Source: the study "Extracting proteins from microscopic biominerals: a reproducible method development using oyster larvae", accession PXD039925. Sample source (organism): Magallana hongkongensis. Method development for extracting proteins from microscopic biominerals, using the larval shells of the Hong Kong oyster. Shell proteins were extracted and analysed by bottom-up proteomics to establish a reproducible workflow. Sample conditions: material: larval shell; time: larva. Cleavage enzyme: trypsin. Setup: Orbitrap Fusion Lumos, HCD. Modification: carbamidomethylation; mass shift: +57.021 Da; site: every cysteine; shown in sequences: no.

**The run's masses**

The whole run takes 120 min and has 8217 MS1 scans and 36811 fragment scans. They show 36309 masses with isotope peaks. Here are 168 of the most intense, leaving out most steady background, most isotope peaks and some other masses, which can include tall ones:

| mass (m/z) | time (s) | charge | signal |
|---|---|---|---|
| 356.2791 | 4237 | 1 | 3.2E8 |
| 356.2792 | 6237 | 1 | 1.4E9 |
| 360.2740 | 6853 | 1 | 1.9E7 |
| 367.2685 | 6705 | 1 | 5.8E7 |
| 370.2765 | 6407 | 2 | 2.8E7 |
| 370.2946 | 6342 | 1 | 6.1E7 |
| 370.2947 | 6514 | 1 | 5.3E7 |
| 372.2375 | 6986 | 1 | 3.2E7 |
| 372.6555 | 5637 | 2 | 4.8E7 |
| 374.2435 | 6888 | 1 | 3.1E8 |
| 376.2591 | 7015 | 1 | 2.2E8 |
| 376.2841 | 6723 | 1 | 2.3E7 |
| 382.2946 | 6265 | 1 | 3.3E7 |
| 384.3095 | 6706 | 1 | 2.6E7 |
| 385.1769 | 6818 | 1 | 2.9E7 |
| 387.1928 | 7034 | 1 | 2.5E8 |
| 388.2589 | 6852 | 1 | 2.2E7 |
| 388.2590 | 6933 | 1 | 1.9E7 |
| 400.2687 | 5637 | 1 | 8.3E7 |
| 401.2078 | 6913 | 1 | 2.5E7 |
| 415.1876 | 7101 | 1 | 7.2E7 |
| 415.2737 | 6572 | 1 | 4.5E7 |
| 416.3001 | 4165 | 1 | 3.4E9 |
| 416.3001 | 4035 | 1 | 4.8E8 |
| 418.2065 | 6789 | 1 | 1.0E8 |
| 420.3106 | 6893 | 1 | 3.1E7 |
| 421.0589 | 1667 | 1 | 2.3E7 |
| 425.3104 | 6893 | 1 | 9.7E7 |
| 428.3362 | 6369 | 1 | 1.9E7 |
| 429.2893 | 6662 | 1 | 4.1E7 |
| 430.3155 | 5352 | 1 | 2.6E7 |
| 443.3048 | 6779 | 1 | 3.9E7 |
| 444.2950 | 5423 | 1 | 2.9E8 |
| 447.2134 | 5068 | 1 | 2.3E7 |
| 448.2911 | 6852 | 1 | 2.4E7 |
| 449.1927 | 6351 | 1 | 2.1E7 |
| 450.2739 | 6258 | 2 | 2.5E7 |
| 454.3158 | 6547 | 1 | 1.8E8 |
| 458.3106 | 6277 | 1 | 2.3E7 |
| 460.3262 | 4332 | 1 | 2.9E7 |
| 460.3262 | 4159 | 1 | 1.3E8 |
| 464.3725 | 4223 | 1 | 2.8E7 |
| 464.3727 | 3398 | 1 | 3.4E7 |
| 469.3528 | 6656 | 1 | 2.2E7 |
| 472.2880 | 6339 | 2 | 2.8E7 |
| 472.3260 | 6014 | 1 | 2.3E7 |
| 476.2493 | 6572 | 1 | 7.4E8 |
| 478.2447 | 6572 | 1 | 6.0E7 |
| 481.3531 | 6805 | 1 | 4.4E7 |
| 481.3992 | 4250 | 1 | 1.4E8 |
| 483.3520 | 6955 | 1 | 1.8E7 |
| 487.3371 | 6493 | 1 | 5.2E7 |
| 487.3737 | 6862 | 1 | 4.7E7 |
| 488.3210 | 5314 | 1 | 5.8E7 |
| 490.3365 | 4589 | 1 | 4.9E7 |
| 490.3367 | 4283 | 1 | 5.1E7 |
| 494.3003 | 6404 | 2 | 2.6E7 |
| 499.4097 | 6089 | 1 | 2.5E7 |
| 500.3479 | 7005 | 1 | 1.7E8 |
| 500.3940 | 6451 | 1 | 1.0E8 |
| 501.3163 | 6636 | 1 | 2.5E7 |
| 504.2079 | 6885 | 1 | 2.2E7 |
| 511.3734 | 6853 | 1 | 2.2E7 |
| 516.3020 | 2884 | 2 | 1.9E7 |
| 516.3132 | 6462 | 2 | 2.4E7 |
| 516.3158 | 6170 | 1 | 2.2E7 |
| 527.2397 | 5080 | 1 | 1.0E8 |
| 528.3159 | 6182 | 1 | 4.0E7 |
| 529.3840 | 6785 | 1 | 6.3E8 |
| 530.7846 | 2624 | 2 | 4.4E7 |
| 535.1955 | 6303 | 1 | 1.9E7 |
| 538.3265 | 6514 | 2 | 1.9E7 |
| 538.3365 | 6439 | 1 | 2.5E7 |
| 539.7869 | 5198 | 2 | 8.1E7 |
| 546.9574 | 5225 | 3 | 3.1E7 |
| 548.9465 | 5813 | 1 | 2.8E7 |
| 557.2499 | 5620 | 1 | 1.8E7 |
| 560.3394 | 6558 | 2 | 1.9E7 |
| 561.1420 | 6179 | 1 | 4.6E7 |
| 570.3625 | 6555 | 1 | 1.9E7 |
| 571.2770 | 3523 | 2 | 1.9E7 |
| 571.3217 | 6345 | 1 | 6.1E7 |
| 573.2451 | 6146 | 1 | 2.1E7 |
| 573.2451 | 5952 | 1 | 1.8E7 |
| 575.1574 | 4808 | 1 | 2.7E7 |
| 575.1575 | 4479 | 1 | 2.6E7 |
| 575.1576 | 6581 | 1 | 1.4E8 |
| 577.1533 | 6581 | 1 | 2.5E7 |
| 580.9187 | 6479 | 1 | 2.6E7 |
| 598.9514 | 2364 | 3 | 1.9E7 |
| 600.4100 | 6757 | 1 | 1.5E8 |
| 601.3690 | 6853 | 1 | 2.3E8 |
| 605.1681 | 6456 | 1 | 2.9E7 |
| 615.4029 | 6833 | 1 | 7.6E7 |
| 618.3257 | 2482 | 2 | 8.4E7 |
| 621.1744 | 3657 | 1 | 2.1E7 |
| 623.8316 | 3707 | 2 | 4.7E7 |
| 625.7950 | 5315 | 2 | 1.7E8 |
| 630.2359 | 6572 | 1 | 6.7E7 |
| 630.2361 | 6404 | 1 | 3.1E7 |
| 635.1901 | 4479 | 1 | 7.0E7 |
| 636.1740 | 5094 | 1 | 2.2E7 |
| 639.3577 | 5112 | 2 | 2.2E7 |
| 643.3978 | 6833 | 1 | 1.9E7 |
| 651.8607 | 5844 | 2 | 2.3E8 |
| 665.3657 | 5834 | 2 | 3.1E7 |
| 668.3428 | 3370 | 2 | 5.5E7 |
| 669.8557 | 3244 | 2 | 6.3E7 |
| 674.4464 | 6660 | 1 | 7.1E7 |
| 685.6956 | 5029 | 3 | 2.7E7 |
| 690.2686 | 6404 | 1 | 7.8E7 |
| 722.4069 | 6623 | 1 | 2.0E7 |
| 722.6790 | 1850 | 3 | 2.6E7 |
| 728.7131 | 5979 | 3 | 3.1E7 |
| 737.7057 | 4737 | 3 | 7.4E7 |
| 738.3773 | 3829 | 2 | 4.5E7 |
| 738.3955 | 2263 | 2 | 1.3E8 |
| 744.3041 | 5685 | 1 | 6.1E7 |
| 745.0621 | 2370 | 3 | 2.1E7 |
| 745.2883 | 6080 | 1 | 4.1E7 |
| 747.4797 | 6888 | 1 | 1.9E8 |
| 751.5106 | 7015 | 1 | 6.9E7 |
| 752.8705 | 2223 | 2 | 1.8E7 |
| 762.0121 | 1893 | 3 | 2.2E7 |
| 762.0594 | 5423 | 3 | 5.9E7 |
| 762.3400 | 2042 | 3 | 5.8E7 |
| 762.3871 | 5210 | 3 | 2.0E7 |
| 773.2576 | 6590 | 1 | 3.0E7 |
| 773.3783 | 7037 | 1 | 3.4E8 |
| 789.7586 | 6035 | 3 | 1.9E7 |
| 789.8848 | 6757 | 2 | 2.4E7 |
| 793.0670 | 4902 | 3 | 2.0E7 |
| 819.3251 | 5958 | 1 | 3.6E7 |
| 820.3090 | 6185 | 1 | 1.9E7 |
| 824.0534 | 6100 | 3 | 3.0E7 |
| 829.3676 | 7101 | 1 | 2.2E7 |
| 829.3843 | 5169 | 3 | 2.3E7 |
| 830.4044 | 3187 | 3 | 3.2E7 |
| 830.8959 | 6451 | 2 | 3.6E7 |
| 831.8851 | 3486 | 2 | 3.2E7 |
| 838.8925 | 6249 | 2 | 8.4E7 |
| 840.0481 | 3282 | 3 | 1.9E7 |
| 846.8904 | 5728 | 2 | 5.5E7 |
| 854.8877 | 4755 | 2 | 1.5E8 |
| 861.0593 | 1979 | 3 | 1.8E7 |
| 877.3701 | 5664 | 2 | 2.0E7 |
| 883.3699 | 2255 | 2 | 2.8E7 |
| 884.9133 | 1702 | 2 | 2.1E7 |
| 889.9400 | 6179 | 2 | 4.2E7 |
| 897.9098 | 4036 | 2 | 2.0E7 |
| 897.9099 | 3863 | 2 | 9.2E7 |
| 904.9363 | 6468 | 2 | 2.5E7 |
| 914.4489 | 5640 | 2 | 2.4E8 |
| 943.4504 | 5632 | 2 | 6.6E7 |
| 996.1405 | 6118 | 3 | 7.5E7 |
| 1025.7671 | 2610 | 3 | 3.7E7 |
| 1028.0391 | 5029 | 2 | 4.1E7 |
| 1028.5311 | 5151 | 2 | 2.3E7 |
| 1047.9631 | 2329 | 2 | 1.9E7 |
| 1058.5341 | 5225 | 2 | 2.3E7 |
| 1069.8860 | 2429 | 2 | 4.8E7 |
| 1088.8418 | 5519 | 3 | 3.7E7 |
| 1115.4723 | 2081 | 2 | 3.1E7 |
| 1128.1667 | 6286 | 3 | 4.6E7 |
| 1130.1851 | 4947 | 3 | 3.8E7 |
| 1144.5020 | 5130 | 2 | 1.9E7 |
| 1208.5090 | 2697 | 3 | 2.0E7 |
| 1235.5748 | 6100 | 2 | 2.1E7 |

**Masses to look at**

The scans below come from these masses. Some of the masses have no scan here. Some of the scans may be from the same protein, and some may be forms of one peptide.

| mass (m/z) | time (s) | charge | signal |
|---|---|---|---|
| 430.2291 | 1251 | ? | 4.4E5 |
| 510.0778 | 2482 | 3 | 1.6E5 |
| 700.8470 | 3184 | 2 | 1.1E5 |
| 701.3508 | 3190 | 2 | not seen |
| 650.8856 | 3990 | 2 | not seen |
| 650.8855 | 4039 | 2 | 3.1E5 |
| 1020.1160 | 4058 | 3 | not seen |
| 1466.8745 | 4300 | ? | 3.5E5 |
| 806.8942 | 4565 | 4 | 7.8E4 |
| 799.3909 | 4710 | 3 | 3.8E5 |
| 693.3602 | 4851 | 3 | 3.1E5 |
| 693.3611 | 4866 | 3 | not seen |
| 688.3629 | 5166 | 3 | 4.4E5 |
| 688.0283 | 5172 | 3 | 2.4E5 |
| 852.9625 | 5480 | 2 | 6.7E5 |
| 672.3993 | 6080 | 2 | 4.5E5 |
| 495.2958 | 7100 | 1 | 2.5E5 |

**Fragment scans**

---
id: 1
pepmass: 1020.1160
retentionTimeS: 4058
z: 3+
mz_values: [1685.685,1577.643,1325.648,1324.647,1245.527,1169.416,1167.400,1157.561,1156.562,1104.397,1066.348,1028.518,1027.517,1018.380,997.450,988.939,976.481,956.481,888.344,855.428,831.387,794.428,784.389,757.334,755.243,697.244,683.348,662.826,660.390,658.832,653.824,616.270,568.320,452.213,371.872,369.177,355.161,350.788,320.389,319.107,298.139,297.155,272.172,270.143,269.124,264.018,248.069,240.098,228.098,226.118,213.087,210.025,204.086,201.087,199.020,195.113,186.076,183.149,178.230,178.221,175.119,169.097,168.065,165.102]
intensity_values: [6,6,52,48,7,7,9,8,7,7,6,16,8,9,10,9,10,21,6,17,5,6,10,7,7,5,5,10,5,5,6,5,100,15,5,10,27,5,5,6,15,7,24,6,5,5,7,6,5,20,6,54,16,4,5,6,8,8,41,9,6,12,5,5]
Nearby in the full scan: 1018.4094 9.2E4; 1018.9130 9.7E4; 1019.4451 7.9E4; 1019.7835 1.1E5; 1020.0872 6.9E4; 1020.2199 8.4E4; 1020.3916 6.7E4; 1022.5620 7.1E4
Candidates: no reliable match

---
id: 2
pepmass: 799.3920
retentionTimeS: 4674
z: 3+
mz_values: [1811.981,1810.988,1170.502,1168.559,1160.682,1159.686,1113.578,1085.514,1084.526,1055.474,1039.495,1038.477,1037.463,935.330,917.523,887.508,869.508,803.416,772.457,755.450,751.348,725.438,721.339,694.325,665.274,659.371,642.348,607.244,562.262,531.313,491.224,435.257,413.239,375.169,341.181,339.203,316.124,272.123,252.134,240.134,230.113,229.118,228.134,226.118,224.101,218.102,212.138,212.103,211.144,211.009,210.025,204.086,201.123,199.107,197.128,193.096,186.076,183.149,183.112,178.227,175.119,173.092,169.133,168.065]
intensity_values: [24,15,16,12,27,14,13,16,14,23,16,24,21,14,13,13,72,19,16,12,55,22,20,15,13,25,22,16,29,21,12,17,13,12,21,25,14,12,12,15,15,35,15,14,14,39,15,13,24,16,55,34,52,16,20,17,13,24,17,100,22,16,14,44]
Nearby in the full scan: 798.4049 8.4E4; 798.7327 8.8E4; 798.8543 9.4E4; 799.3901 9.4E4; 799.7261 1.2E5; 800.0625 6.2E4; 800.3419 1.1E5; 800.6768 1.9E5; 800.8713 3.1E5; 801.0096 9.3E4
Candidates: {"EVFLGNHEEIDDEPIQIAEAK": "probable"}
Protein: 45 kDa calcium-binding protein (A0A8W8K4M6, Magallana gigas)
Annotation: 201.123: a(2) | 229.118: b(2) | 272.123: int. AEA | 339.203: int. PIQ | 435.257: y(8) 2+ | 531.313: y(5) | 642.348: y(6)-NH3 | 659.371: y(6) | 772.457: y(7) | 869.508: y(8) | 1037.463: b(9)-H2O | 1055.474: b(9) | 1084.526: y(19) 2+ | 1113.578: y(10) | 1168.559: b(10)

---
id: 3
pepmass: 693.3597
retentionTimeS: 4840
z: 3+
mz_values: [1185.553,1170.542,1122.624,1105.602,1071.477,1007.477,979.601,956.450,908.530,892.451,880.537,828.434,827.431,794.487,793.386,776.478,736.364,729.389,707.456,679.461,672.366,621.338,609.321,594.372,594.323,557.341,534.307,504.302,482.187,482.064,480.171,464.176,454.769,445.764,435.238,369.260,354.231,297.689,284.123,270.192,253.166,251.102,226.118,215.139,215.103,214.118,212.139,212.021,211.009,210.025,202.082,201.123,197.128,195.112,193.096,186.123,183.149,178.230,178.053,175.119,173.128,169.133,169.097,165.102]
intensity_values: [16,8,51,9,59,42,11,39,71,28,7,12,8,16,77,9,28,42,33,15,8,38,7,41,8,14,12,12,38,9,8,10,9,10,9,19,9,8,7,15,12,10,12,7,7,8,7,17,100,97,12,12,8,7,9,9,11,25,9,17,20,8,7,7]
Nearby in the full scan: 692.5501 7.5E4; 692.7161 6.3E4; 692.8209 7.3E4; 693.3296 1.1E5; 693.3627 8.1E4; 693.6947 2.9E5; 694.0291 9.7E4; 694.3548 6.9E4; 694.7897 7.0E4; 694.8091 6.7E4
Candidates: {"LRVPQLSNVDYGDSVM(ox)LR": "secure"}
Protein: Cartilage matrix protein (A0A8W8N6E5, Magallana gigas)
Annotation: 169.133: int. VP-CO | 173.128: int. LS-CO | 175.119: y(1) | 186.123: int. NV-CO | 197.128: int. VP | 201.123: int. LS | 202.082: int. SN | 214.118: int. NV | 215.103: int. VD | 226.118: int. PQ | 253.166: b(2)-NH3 | 270.192: b(2) | 297.689: b(5) 2+ | 354.231: b(6) 2+ | 369.260: b(3) | 435.238: y(3) | 445.764: b(8)-H2O 2+ | 454.769: b(8) 2+ | 504.302: b(9) 2+ | 534.307: y(4) | 557.341: y(5)-CH4SO | 594.372: b(5) | 621.338: y(5) | 672.366: y(6)-CH4SO | 679.461: a(6) | 707.456: b(6) | 729.389: y(7)-CH4SO | 736.364: y(6) | 776.478: b(7)-H2O | 793.386: y(7) | 794.487: b(7) | 880.537: a(8) | 892.451: y(8)-CH4SO | 908.530: b(8) | 956.450: y(8) | 1007.477: y(9)-CH4SO | 1071.477: y(9) | 1105.602: b(10)-NH3 | 1122.624: b(10) | 1170.542: y(10)

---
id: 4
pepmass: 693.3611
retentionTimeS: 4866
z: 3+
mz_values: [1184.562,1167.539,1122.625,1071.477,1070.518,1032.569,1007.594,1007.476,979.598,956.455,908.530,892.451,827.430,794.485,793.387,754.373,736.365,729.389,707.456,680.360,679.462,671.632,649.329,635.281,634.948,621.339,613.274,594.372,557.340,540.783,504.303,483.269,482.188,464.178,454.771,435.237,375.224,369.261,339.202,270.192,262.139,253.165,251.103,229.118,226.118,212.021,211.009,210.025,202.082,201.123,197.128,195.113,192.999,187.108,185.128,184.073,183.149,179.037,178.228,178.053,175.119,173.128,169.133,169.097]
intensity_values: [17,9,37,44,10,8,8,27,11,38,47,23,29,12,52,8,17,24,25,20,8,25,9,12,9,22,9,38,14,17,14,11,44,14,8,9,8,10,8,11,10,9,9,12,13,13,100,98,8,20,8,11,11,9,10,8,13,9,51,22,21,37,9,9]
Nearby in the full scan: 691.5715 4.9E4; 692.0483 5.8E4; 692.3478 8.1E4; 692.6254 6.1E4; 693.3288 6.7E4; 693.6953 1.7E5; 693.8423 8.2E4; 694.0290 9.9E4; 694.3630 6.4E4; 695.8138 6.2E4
The same precursor as scan 3 and at about the same time. Shared peaks include that scan's b(10), y(1), y(3), y(5), y(6), y(7), y(8) and y(9).
Candidates: {"LRVPQLSNVDYGDSVM(ox)LR": "secure"}
Protein: Cartilage matrix protein (A0A8W8N6E5, Magallana gigas)
Annotation: 175.119: y(1) | 253.165: b(2)-NH3 | 270.192: b(2) | 339.202: int. PQL | 369.261: b(3) | 435.237: y(3) | 454.771: b(8) 2+ | 504.303: b(9) 2+ | 557.340: y(5)-CH4SO | 594.372: b(5) | 621.339: y(5) | 679.462: a(6) | 707.456: b(6) | 729.389: y(7)-CH4SO | 736.365: y(6) | 793.387: y(7) | 794.485: b(7) | 892.451: y(8)-CH4SO | 908.530: b(8) | 956.455: y(8) | 979.598: a(9) | 1007.476: y(9)-CH4SO | 1007.594: b(9) | 1071.477: y(9) | 1122.625: b(10)

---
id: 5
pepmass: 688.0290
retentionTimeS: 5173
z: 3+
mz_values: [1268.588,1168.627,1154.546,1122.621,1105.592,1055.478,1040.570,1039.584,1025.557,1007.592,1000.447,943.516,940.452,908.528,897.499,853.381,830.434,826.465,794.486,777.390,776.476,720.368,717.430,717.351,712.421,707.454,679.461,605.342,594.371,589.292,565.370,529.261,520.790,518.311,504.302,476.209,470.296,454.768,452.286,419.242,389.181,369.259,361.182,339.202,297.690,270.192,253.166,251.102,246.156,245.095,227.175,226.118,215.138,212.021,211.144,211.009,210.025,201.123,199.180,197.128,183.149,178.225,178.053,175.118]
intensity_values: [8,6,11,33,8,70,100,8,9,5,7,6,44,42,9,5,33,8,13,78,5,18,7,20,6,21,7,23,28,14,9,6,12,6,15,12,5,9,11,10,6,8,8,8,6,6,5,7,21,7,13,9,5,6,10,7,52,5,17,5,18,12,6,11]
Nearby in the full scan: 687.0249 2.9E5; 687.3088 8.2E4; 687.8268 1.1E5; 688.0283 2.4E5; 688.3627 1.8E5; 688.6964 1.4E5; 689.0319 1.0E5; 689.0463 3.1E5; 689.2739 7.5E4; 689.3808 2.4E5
Against scan 3, this peptide measures about 15.99 Da lighter. The peaks in common include scan 3's b(5) 2+, b(6), b(7), b(8), b(8) 2+, b(9) 2+, b(10) and y(1). Moved by the same mass: scan 3's y(3) to 419.242, y(4) to 518.311, y(5) to 605.342, y(6) to 720.368, y(7) to 777.390.
Candidates: {"LRVPQLSNVDYGDSVMLR": "secure"}
Protein: Cartilage matrix protein (A0A8W8N6E5, Magallana gigas)
Annotation: 175.118: y(1) | 197.128: int. VP | 201.123: int. LS | 226.118: int. PQ | 253.166: b(2)-NH3 | 270.192: b(2) | 297.690: b(5) 2+ | 339.202: int. PQL | 369.259: b(3) | 419.242: y(3) | 454.768: b(8) 2+ | 504.302: b(9) 2+ | 518.311: y(4) | 594.371: b(5) | 605.342: y(5) | 679.461: a(6) | 707.454: b(6) | 720.368: y(6) | 776.476: b(7)-H2O | 777.390: y(7) | 794.486: b(7) | 908.528: b(8) | 940.452: y(8) | 1007.592: b(9) | 1055.478: y(9) | 1105.592: b(10)-NH3 | 1122.621: b(10) | 1154.546: y(10) | 1268.588: y(11)

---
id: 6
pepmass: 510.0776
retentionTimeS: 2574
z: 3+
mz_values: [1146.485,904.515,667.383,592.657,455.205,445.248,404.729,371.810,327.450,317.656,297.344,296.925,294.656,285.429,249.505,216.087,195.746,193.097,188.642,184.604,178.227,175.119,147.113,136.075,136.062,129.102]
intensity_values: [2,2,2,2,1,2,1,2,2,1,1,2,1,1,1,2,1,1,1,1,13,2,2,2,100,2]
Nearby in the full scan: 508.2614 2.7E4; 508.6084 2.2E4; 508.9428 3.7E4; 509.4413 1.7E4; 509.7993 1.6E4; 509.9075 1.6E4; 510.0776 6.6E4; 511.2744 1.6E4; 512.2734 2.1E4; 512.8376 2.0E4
Candidates: none found

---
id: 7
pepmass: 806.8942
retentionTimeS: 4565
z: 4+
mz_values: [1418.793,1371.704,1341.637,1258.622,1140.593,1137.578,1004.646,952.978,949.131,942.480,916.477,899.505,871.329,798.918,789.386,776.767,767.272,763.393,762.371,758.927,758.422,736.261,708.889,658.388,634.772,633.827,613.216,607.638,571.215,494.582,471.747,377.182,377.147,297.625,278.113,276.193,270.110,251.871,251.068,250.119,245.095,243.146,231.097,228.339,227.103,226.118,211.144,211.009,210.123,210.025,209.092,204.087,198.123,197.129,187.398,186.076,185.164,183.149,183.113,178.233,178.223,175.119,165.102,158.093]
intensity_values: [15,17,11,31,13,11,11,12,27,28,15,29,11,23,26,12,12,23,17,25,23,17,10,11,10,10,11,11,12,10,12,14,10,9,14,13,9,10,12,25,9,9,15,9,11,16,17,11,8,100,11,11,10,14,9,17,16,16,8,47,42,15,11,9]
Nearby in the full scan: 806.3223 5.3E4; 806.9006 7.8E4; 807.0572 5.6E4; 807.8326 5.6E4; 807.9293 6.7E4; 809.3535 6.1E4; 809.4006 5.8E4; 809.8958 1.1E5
Candidates: none found

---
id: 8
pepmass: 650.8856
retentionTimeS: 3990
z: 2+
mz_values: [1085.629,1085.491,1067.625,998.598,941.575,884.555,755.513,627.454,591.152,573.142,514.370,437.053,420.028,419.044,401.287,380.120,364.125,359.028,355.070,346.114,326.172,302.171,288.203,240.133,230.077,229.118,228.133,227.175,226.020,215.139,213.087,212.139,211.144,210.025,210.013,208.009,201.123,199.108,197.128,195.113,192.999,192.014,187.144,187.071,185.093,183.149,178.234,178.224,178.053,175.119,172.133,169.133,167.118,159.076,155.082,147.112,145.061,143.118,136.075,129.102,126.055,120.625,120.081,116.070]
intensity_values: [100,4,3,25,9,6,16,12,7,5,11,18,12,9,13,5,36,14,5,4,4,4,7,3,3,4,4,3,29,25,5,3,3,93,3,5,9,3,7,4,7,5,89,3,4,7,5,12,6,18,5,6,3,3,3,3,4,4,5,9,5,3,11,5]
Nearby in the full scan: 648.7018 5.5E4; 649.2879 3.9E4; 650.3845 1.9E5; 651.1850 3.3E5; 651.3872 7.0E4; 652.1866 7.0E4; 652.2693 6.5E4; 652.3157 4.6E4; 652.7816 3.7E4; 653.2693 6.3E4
Candidates: {"LSTQDILQLLR via the M+1 peak": "favoured"}
Protein: Parathyroid hormone/parathyroid hormone-related peptide receptor (CGI_10009745, K1QCA3, Magallana gigas), if the peptide is right
Annotation: 175.119: y(1) | 201.123: b(2) | 288.203: y(2) | 302.171: b(3) | 401.287: y(3) | 755.513: y(6) | 998.598: y(8)

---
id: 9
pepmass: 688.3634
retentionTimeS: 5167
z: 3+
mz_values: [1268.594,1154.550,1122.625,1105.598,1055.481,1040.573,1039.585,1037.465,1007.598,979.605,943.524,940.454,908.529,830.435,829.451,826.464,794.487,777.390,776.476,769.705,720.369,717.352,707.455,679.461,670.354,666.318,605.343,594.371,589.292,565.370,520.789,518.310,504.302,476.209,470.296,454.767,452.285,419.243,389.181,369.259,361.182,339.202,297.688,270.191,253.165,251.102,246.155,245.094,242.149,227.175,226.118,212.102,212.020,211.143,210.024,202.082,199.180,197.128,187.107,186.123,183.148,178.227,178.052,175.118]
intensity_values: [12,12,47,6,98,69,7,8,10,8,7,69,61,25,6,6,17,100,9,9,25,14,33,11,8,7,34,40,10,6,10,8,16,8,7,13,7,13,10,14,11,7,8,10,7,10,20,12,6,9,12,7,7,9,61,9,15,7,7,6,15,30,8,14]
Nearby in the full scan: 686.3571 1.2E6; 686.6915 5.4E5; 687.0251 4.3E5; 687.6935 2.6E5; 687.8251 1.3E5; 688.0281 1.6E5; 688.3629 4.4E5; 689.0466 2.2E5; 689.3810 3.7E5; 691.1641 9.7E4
Candidates: {"LRVPQLSNVDYGDSVMLR via the M+1 peak": "secure"}
Protein: Cartilage matrix protein (A0A8W8N6E5, Magallana gigas)
Annotation: 175.118: y(1) | 187.107: int. SV | 197.128: int. VP | 202.082: int. SN | 226.118: int. PQ | 242.149: int. QL | 253.165: b(2)-NH3 | 270.191: b(2) | 297.688: b(5) 2+ | 339.202: int. PQL | 369.259: b(3) | 419.243: y(3) | 454.767: b(8) 2+ | 504.302: b(9) 2+ | 518.310: y(4) | 594.371: b(5) | 605.343: y(5) | 679.461: a(6) | 707.455: b(6) | 720.369: y(6) | 776.476: b(7)-H2O | 777.390: y(7) | 794.487: b(7) | 908.529: b(8) | 940.454: y(8) | 979.605: a(9) | 1007.598: b(9) | 1037.465: y(9)-H2O | 1055.481: y(9) | 1105.598: b(10)-NH3 | 1122.625: b(10) | 1154.550: y(10) | 1268.594: y(11)

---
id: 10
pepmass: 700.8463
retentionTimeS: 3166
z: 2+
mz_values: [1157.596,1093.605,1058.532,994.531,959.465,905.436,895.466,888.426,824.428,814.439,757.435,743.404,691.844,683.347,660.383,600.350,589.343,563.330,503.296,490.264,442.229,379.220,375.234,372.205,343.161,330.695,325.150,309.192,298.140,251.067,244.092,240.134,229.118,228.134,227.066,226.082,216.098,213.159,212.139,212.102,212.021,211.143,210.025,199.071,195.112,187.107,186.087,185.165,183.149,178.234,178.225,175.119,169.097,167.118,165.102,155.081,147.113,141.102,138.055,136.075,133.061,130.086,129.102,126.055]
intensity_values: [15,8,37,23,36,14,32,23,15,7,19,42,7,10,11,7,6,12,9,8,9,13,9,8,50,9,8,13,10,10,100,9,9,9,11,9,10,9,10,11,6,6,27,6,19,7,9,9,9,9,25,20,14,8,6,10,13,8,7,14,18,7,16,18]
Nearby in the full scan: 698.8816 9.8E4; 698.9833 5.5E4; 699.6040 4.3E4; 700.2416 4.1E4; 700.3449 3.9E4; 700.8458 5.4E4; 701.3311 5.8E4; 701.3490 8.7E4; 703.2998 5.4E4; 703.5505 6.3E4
Candidates: {"DQVVAGM(ox)NYFIK": "probable"}
Protein: Cystatin domain-containing protein (A0A8W8LPF2, Magallana gigas)
Annotation: 129.102: y(1)-H2O | 130.086: y(1)-NH3 | 136.075: imm. Y | 147.113: y(1) | 216.098: a(2) | 226.082: b(2)-H2O | 227.066: b(2)-NH3 | 228.134: int. VAG | 244.092: b(2) | 325.150: b(3)-H2O | 343.161: b(3) | 442.229: b(4) | 691.844: prec-H2O 2+ | 824.428: y(7)-CH4SO | 888.426: y(7) | 895.466: y(8)-CH4SO | 959.465: y(8) | 994.531: y(9)-CH4SO | 1058.532: y(9) | 1093.605: y(10)-CH4SO | 1157.596: y(10)

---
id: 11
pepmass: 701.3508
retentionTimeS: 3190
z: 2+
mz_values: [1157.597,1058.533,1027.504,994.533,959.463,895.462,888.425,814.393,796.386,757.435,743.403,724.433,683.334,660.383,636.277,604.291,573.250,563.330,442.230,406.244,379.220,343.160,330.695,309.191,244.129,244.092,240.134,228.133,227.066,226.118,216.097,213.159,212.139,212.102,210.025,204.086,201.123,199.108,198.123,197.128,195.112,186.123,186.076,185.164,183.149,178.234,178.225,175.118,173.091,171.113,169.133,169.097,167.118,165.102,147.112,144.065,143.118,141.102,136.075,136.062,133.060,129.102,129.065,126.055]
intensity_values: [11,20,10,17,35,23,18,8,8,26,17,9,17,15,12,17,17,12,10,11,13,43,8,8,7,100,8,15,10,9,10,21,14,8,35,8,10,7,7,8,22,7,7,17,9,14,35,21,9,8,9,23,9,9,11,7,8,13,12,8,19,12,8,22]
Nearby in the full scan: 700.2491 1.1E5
Candidates: {"DQVVAGM(ox)NYFIK via the M+1 peak": "favoured"}
Protein: Cystatin domain-containing protein (A0A8W8LPF2, Magallana gigas), if the peptide is right
Annotation: 129.102: y(1)-H2O | 136.075: imm. Y | 147.112: y(1) | 216.097: a(2) | 227.066: b(2)-NH3 | 228.133: int. VAG | 244.092: b(2) | 343.160: b(3) | 442.230: b(4) | 888.425: y(7) | 895.462: y(8)-CH4SO | 959.463: y(8) | 994.533: y(9)-CH4SO | 1058.533: y(9) | 1157.597: y(10)

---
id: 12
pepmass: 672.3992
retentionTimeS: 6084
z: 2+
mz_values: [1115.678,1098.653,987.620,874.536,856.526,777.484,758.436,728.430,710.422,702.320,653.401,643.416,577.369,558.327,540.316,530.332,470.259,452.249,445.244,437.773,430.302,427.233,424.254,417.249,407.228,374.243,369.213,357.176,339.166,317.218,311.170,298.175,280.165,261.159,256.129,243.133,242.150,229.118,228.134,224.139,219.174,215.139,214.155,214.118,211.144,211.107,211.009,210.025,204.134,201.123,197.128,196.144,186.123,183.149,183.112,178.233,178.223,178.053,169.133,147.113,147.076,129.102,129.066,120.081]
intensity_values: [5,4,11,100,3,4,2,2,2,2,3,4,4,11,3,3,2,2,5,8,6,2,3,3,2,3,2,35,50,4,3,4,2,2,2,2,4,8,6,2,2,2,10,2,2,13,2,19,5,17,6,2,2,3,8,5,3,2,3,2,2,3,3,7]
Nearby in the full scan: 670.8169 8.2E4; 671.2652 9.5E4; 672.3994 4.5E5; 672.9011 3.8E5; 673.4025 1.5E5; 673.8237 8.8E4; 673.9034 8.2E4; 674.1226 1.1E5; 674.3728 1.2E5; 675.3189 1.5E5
Candidates: {"EVQIPSLFLLGK": "secure"}
Protein: PA domain-containing protein (A0A8W8IKS2, Magallana gigas)
Annotation: 120.081: imm. F | 129.102: y(1)-H2O | 147.113: y(1) | 183.149: int. IP-CO | 186.123: y(2)-H2O | 201.123: a(2) | 204.134: y(2) | 211.107: b(2)-H2O | 211.144: int. IP | 214.155: int. QI-CO | 228.134: int. VQ | 229.118: b(2) | 242.150: int. QI | 261.159: int. LF | 280.165: int. IPS-H2O | 298.175: int. IPS | 317.218: y(3) | 339.166: b(3)-H2O | 357.176: b(3) | 374.243: int. LFL | 430.302: y(4) | 437.773: y(8) 2+ | 445.244: int. PSLF | 452.249: b(4)-H2O | 470.259: b(4) | 558.327: int. PSLFL | 577.369: y(5) | 777.484: y(7) | 856.526: y(8)-H2O | 874.536: y(8) | 987.620: y(9) | 1098.653: y(10)-NH3 | 1115.678: y(10)

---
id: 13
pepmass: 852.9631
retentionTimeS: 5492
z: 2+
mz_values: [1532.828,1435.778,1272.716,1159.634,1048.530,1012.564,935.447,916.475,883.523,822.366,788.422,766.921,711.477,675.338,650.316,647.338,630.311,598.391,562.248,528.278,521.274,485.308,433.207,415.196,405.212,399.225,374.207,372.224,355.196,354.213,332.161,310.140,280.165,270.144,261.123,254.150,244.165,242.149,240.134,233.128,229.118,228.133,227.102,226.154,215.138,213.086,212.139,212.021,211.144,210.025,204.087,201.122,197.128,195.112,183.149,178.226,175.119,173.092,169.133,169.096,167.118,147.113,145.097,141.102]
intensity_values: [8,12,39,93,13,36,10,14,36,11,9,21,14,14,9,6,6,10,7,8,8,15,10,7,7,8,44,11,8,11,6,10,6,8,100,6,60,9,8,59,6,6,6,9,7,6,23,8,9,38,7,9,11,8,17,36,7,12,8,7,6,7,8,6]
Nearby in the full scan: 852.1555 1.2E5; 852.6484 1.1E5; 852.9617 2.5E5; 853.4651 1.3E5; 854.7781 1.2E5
Candidates: {"TAPYIFEGDIILQPK": "secure"}
Protein: Zinc metalloproteinase nas-37 (CGI_10014729, K1QAS0, Magallana gigas)
Annotation: 141.102: int. AP-CO | 145.097: a(2) | 147.113: y(1) | 169.096: int. AP | 173.092: b(2) | 201.122: int. DI-CO | 226.154: y(2)-H2O | 229.118: int. DI | 233.128: int. PY-CO | 242.149: a(3) | 244.165: y(2) | 261.123: int. PY | 270.144: b(3) | 332.161: int. APY | 354.213: y(3)-H2O | 355.196: y(3)-NH3 | 372.224: y(3) | 374.207: int. PYI | 399.225: int. GDII | 405.212: a(4) | 415.196: b(4)-H2O | 433.207: b(4) | 485.308: y(4) | 521.274: int. PYIF | 528.278: b(5)-H2O | 598.391: y(5) | 650.316: int. PYIFE | 711.477: y(6) | 766.921: y(13) 2+ | 883.523: y(8) | 1012.564: y(9) | 1159.634: y(10) | 1272.716: y(11) | 1435.778: y(12) | 1532.828: y(13)

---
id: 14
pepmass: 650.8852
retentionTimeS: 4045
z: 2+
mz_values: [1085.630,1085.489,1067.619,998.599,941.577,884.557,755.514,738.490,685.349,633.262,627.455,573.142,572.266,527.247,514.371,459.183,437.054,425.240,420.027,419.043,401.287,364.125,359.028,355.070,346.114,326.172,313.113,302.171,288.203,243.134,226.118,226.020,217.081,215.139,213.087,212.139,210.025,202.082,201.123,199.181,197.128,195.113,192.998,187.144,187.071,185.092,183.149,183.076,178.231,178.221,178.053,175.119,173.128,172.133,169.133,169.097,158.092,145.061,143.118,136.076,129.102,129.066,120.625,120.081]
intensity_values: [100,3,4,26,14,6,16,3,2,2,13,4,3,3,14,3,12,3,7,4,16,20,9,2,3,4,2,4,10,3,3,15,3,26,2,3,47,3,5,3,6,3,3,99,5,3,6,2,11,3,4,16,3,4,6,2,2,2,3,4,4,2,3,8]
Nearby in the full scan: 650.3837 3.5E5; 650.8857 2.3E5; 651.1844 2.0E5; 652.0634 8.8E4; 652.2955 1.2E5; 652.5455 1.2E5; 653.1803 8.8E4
Candidates: {"LSTQDILQLLR via the M+1 peak": "probable"}
Protein: Parathyroid hormone/parathyroid hormone-related peptide receptor (CGI_10009745, K1QCA3, Magallana gigas)
Annotation: 158.092: y(1)-NH3 | 173.128: a(2) | 175.119: y(1) | 201.123: b(2) | 288.203: y(2) | 302.171: b(3) | 401.287: y(3) | 527.247: b(5)-H2O | 738.490: y(6)-NH3 | 755.514: y(6) | 998.599: y(8)

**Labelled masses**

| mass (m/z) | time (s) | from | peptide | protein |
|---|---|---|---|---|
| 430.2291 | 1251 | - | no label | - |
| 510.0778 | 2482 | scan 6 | no label | - |
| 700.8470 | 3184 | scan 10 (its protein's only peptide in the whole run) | DQVVAGM(ox)NYFIK | Cystatin domain-containing protein (A0A8W8LPF2) (rests on one peptide) |
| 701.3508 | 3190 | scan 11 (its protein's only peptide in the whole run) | DQVVAGM(ox)NYFIK via the M+1 peak (uncertain) | Cystatin domain-containing protein (A0A8W8LPF2), if the peptide is right (rests on one peptide) |
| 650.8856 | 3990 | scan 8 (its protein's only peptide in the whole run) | LSTQDILQLLR via the M+1 peak (uncertain) | Parathyroid hormone/parathyroid hormone-related peptide receptor (K1QCA3), if the peptide is right (rests on one peptide) |
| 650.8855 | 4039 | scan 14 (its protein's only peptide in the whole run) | LSTQDILQLLR via the M+1 peak | Parathyroid hormone/parathyroid hormone-related peptide receptor (K1QCA3) (rests on one peptide) |
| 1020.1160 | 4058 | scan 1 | no label | - |
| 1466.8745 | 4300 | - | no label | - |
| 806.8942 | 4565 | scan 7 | no label | - |
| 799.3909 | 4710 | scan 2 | EVFLGNHEEIDDEPIQIAEAK | 45 kDa calcium-binding protein (A0A8W8K4M6) |
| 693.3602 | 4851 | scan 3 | LRVPQLSNVDYGDSVM(ox)LR | Cartilage matrix protein (A0A8W8N6E5) |
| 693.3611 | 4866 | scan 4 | LRVPQLSNVDYGDSVM(ox)LR | Cartilage matrix protein (A0A8W8N6E5) |
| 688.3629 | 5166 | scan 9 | LRVPQLSNVDYGDSVMLR via the M+1 peak | Cartilage matrix protein (A0A8W8N6E5) |
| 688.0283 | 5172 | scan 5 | LRVPQLSNVDYGDSVMLR | Cartilage matrix protein (A0A8W8N6E5) |
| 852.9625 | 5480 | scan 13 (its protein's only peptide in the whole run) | TAPYIFEGDIILQPK | Zinc metalloproteinase nas-37 (K1QAS0) (rests on one peptide) |
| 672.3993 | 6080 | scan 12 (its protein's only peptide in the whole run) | EVQIPSLFLLGK | PA domain-containing protein (A0A8W8IKS2) (rests on one peptide) |
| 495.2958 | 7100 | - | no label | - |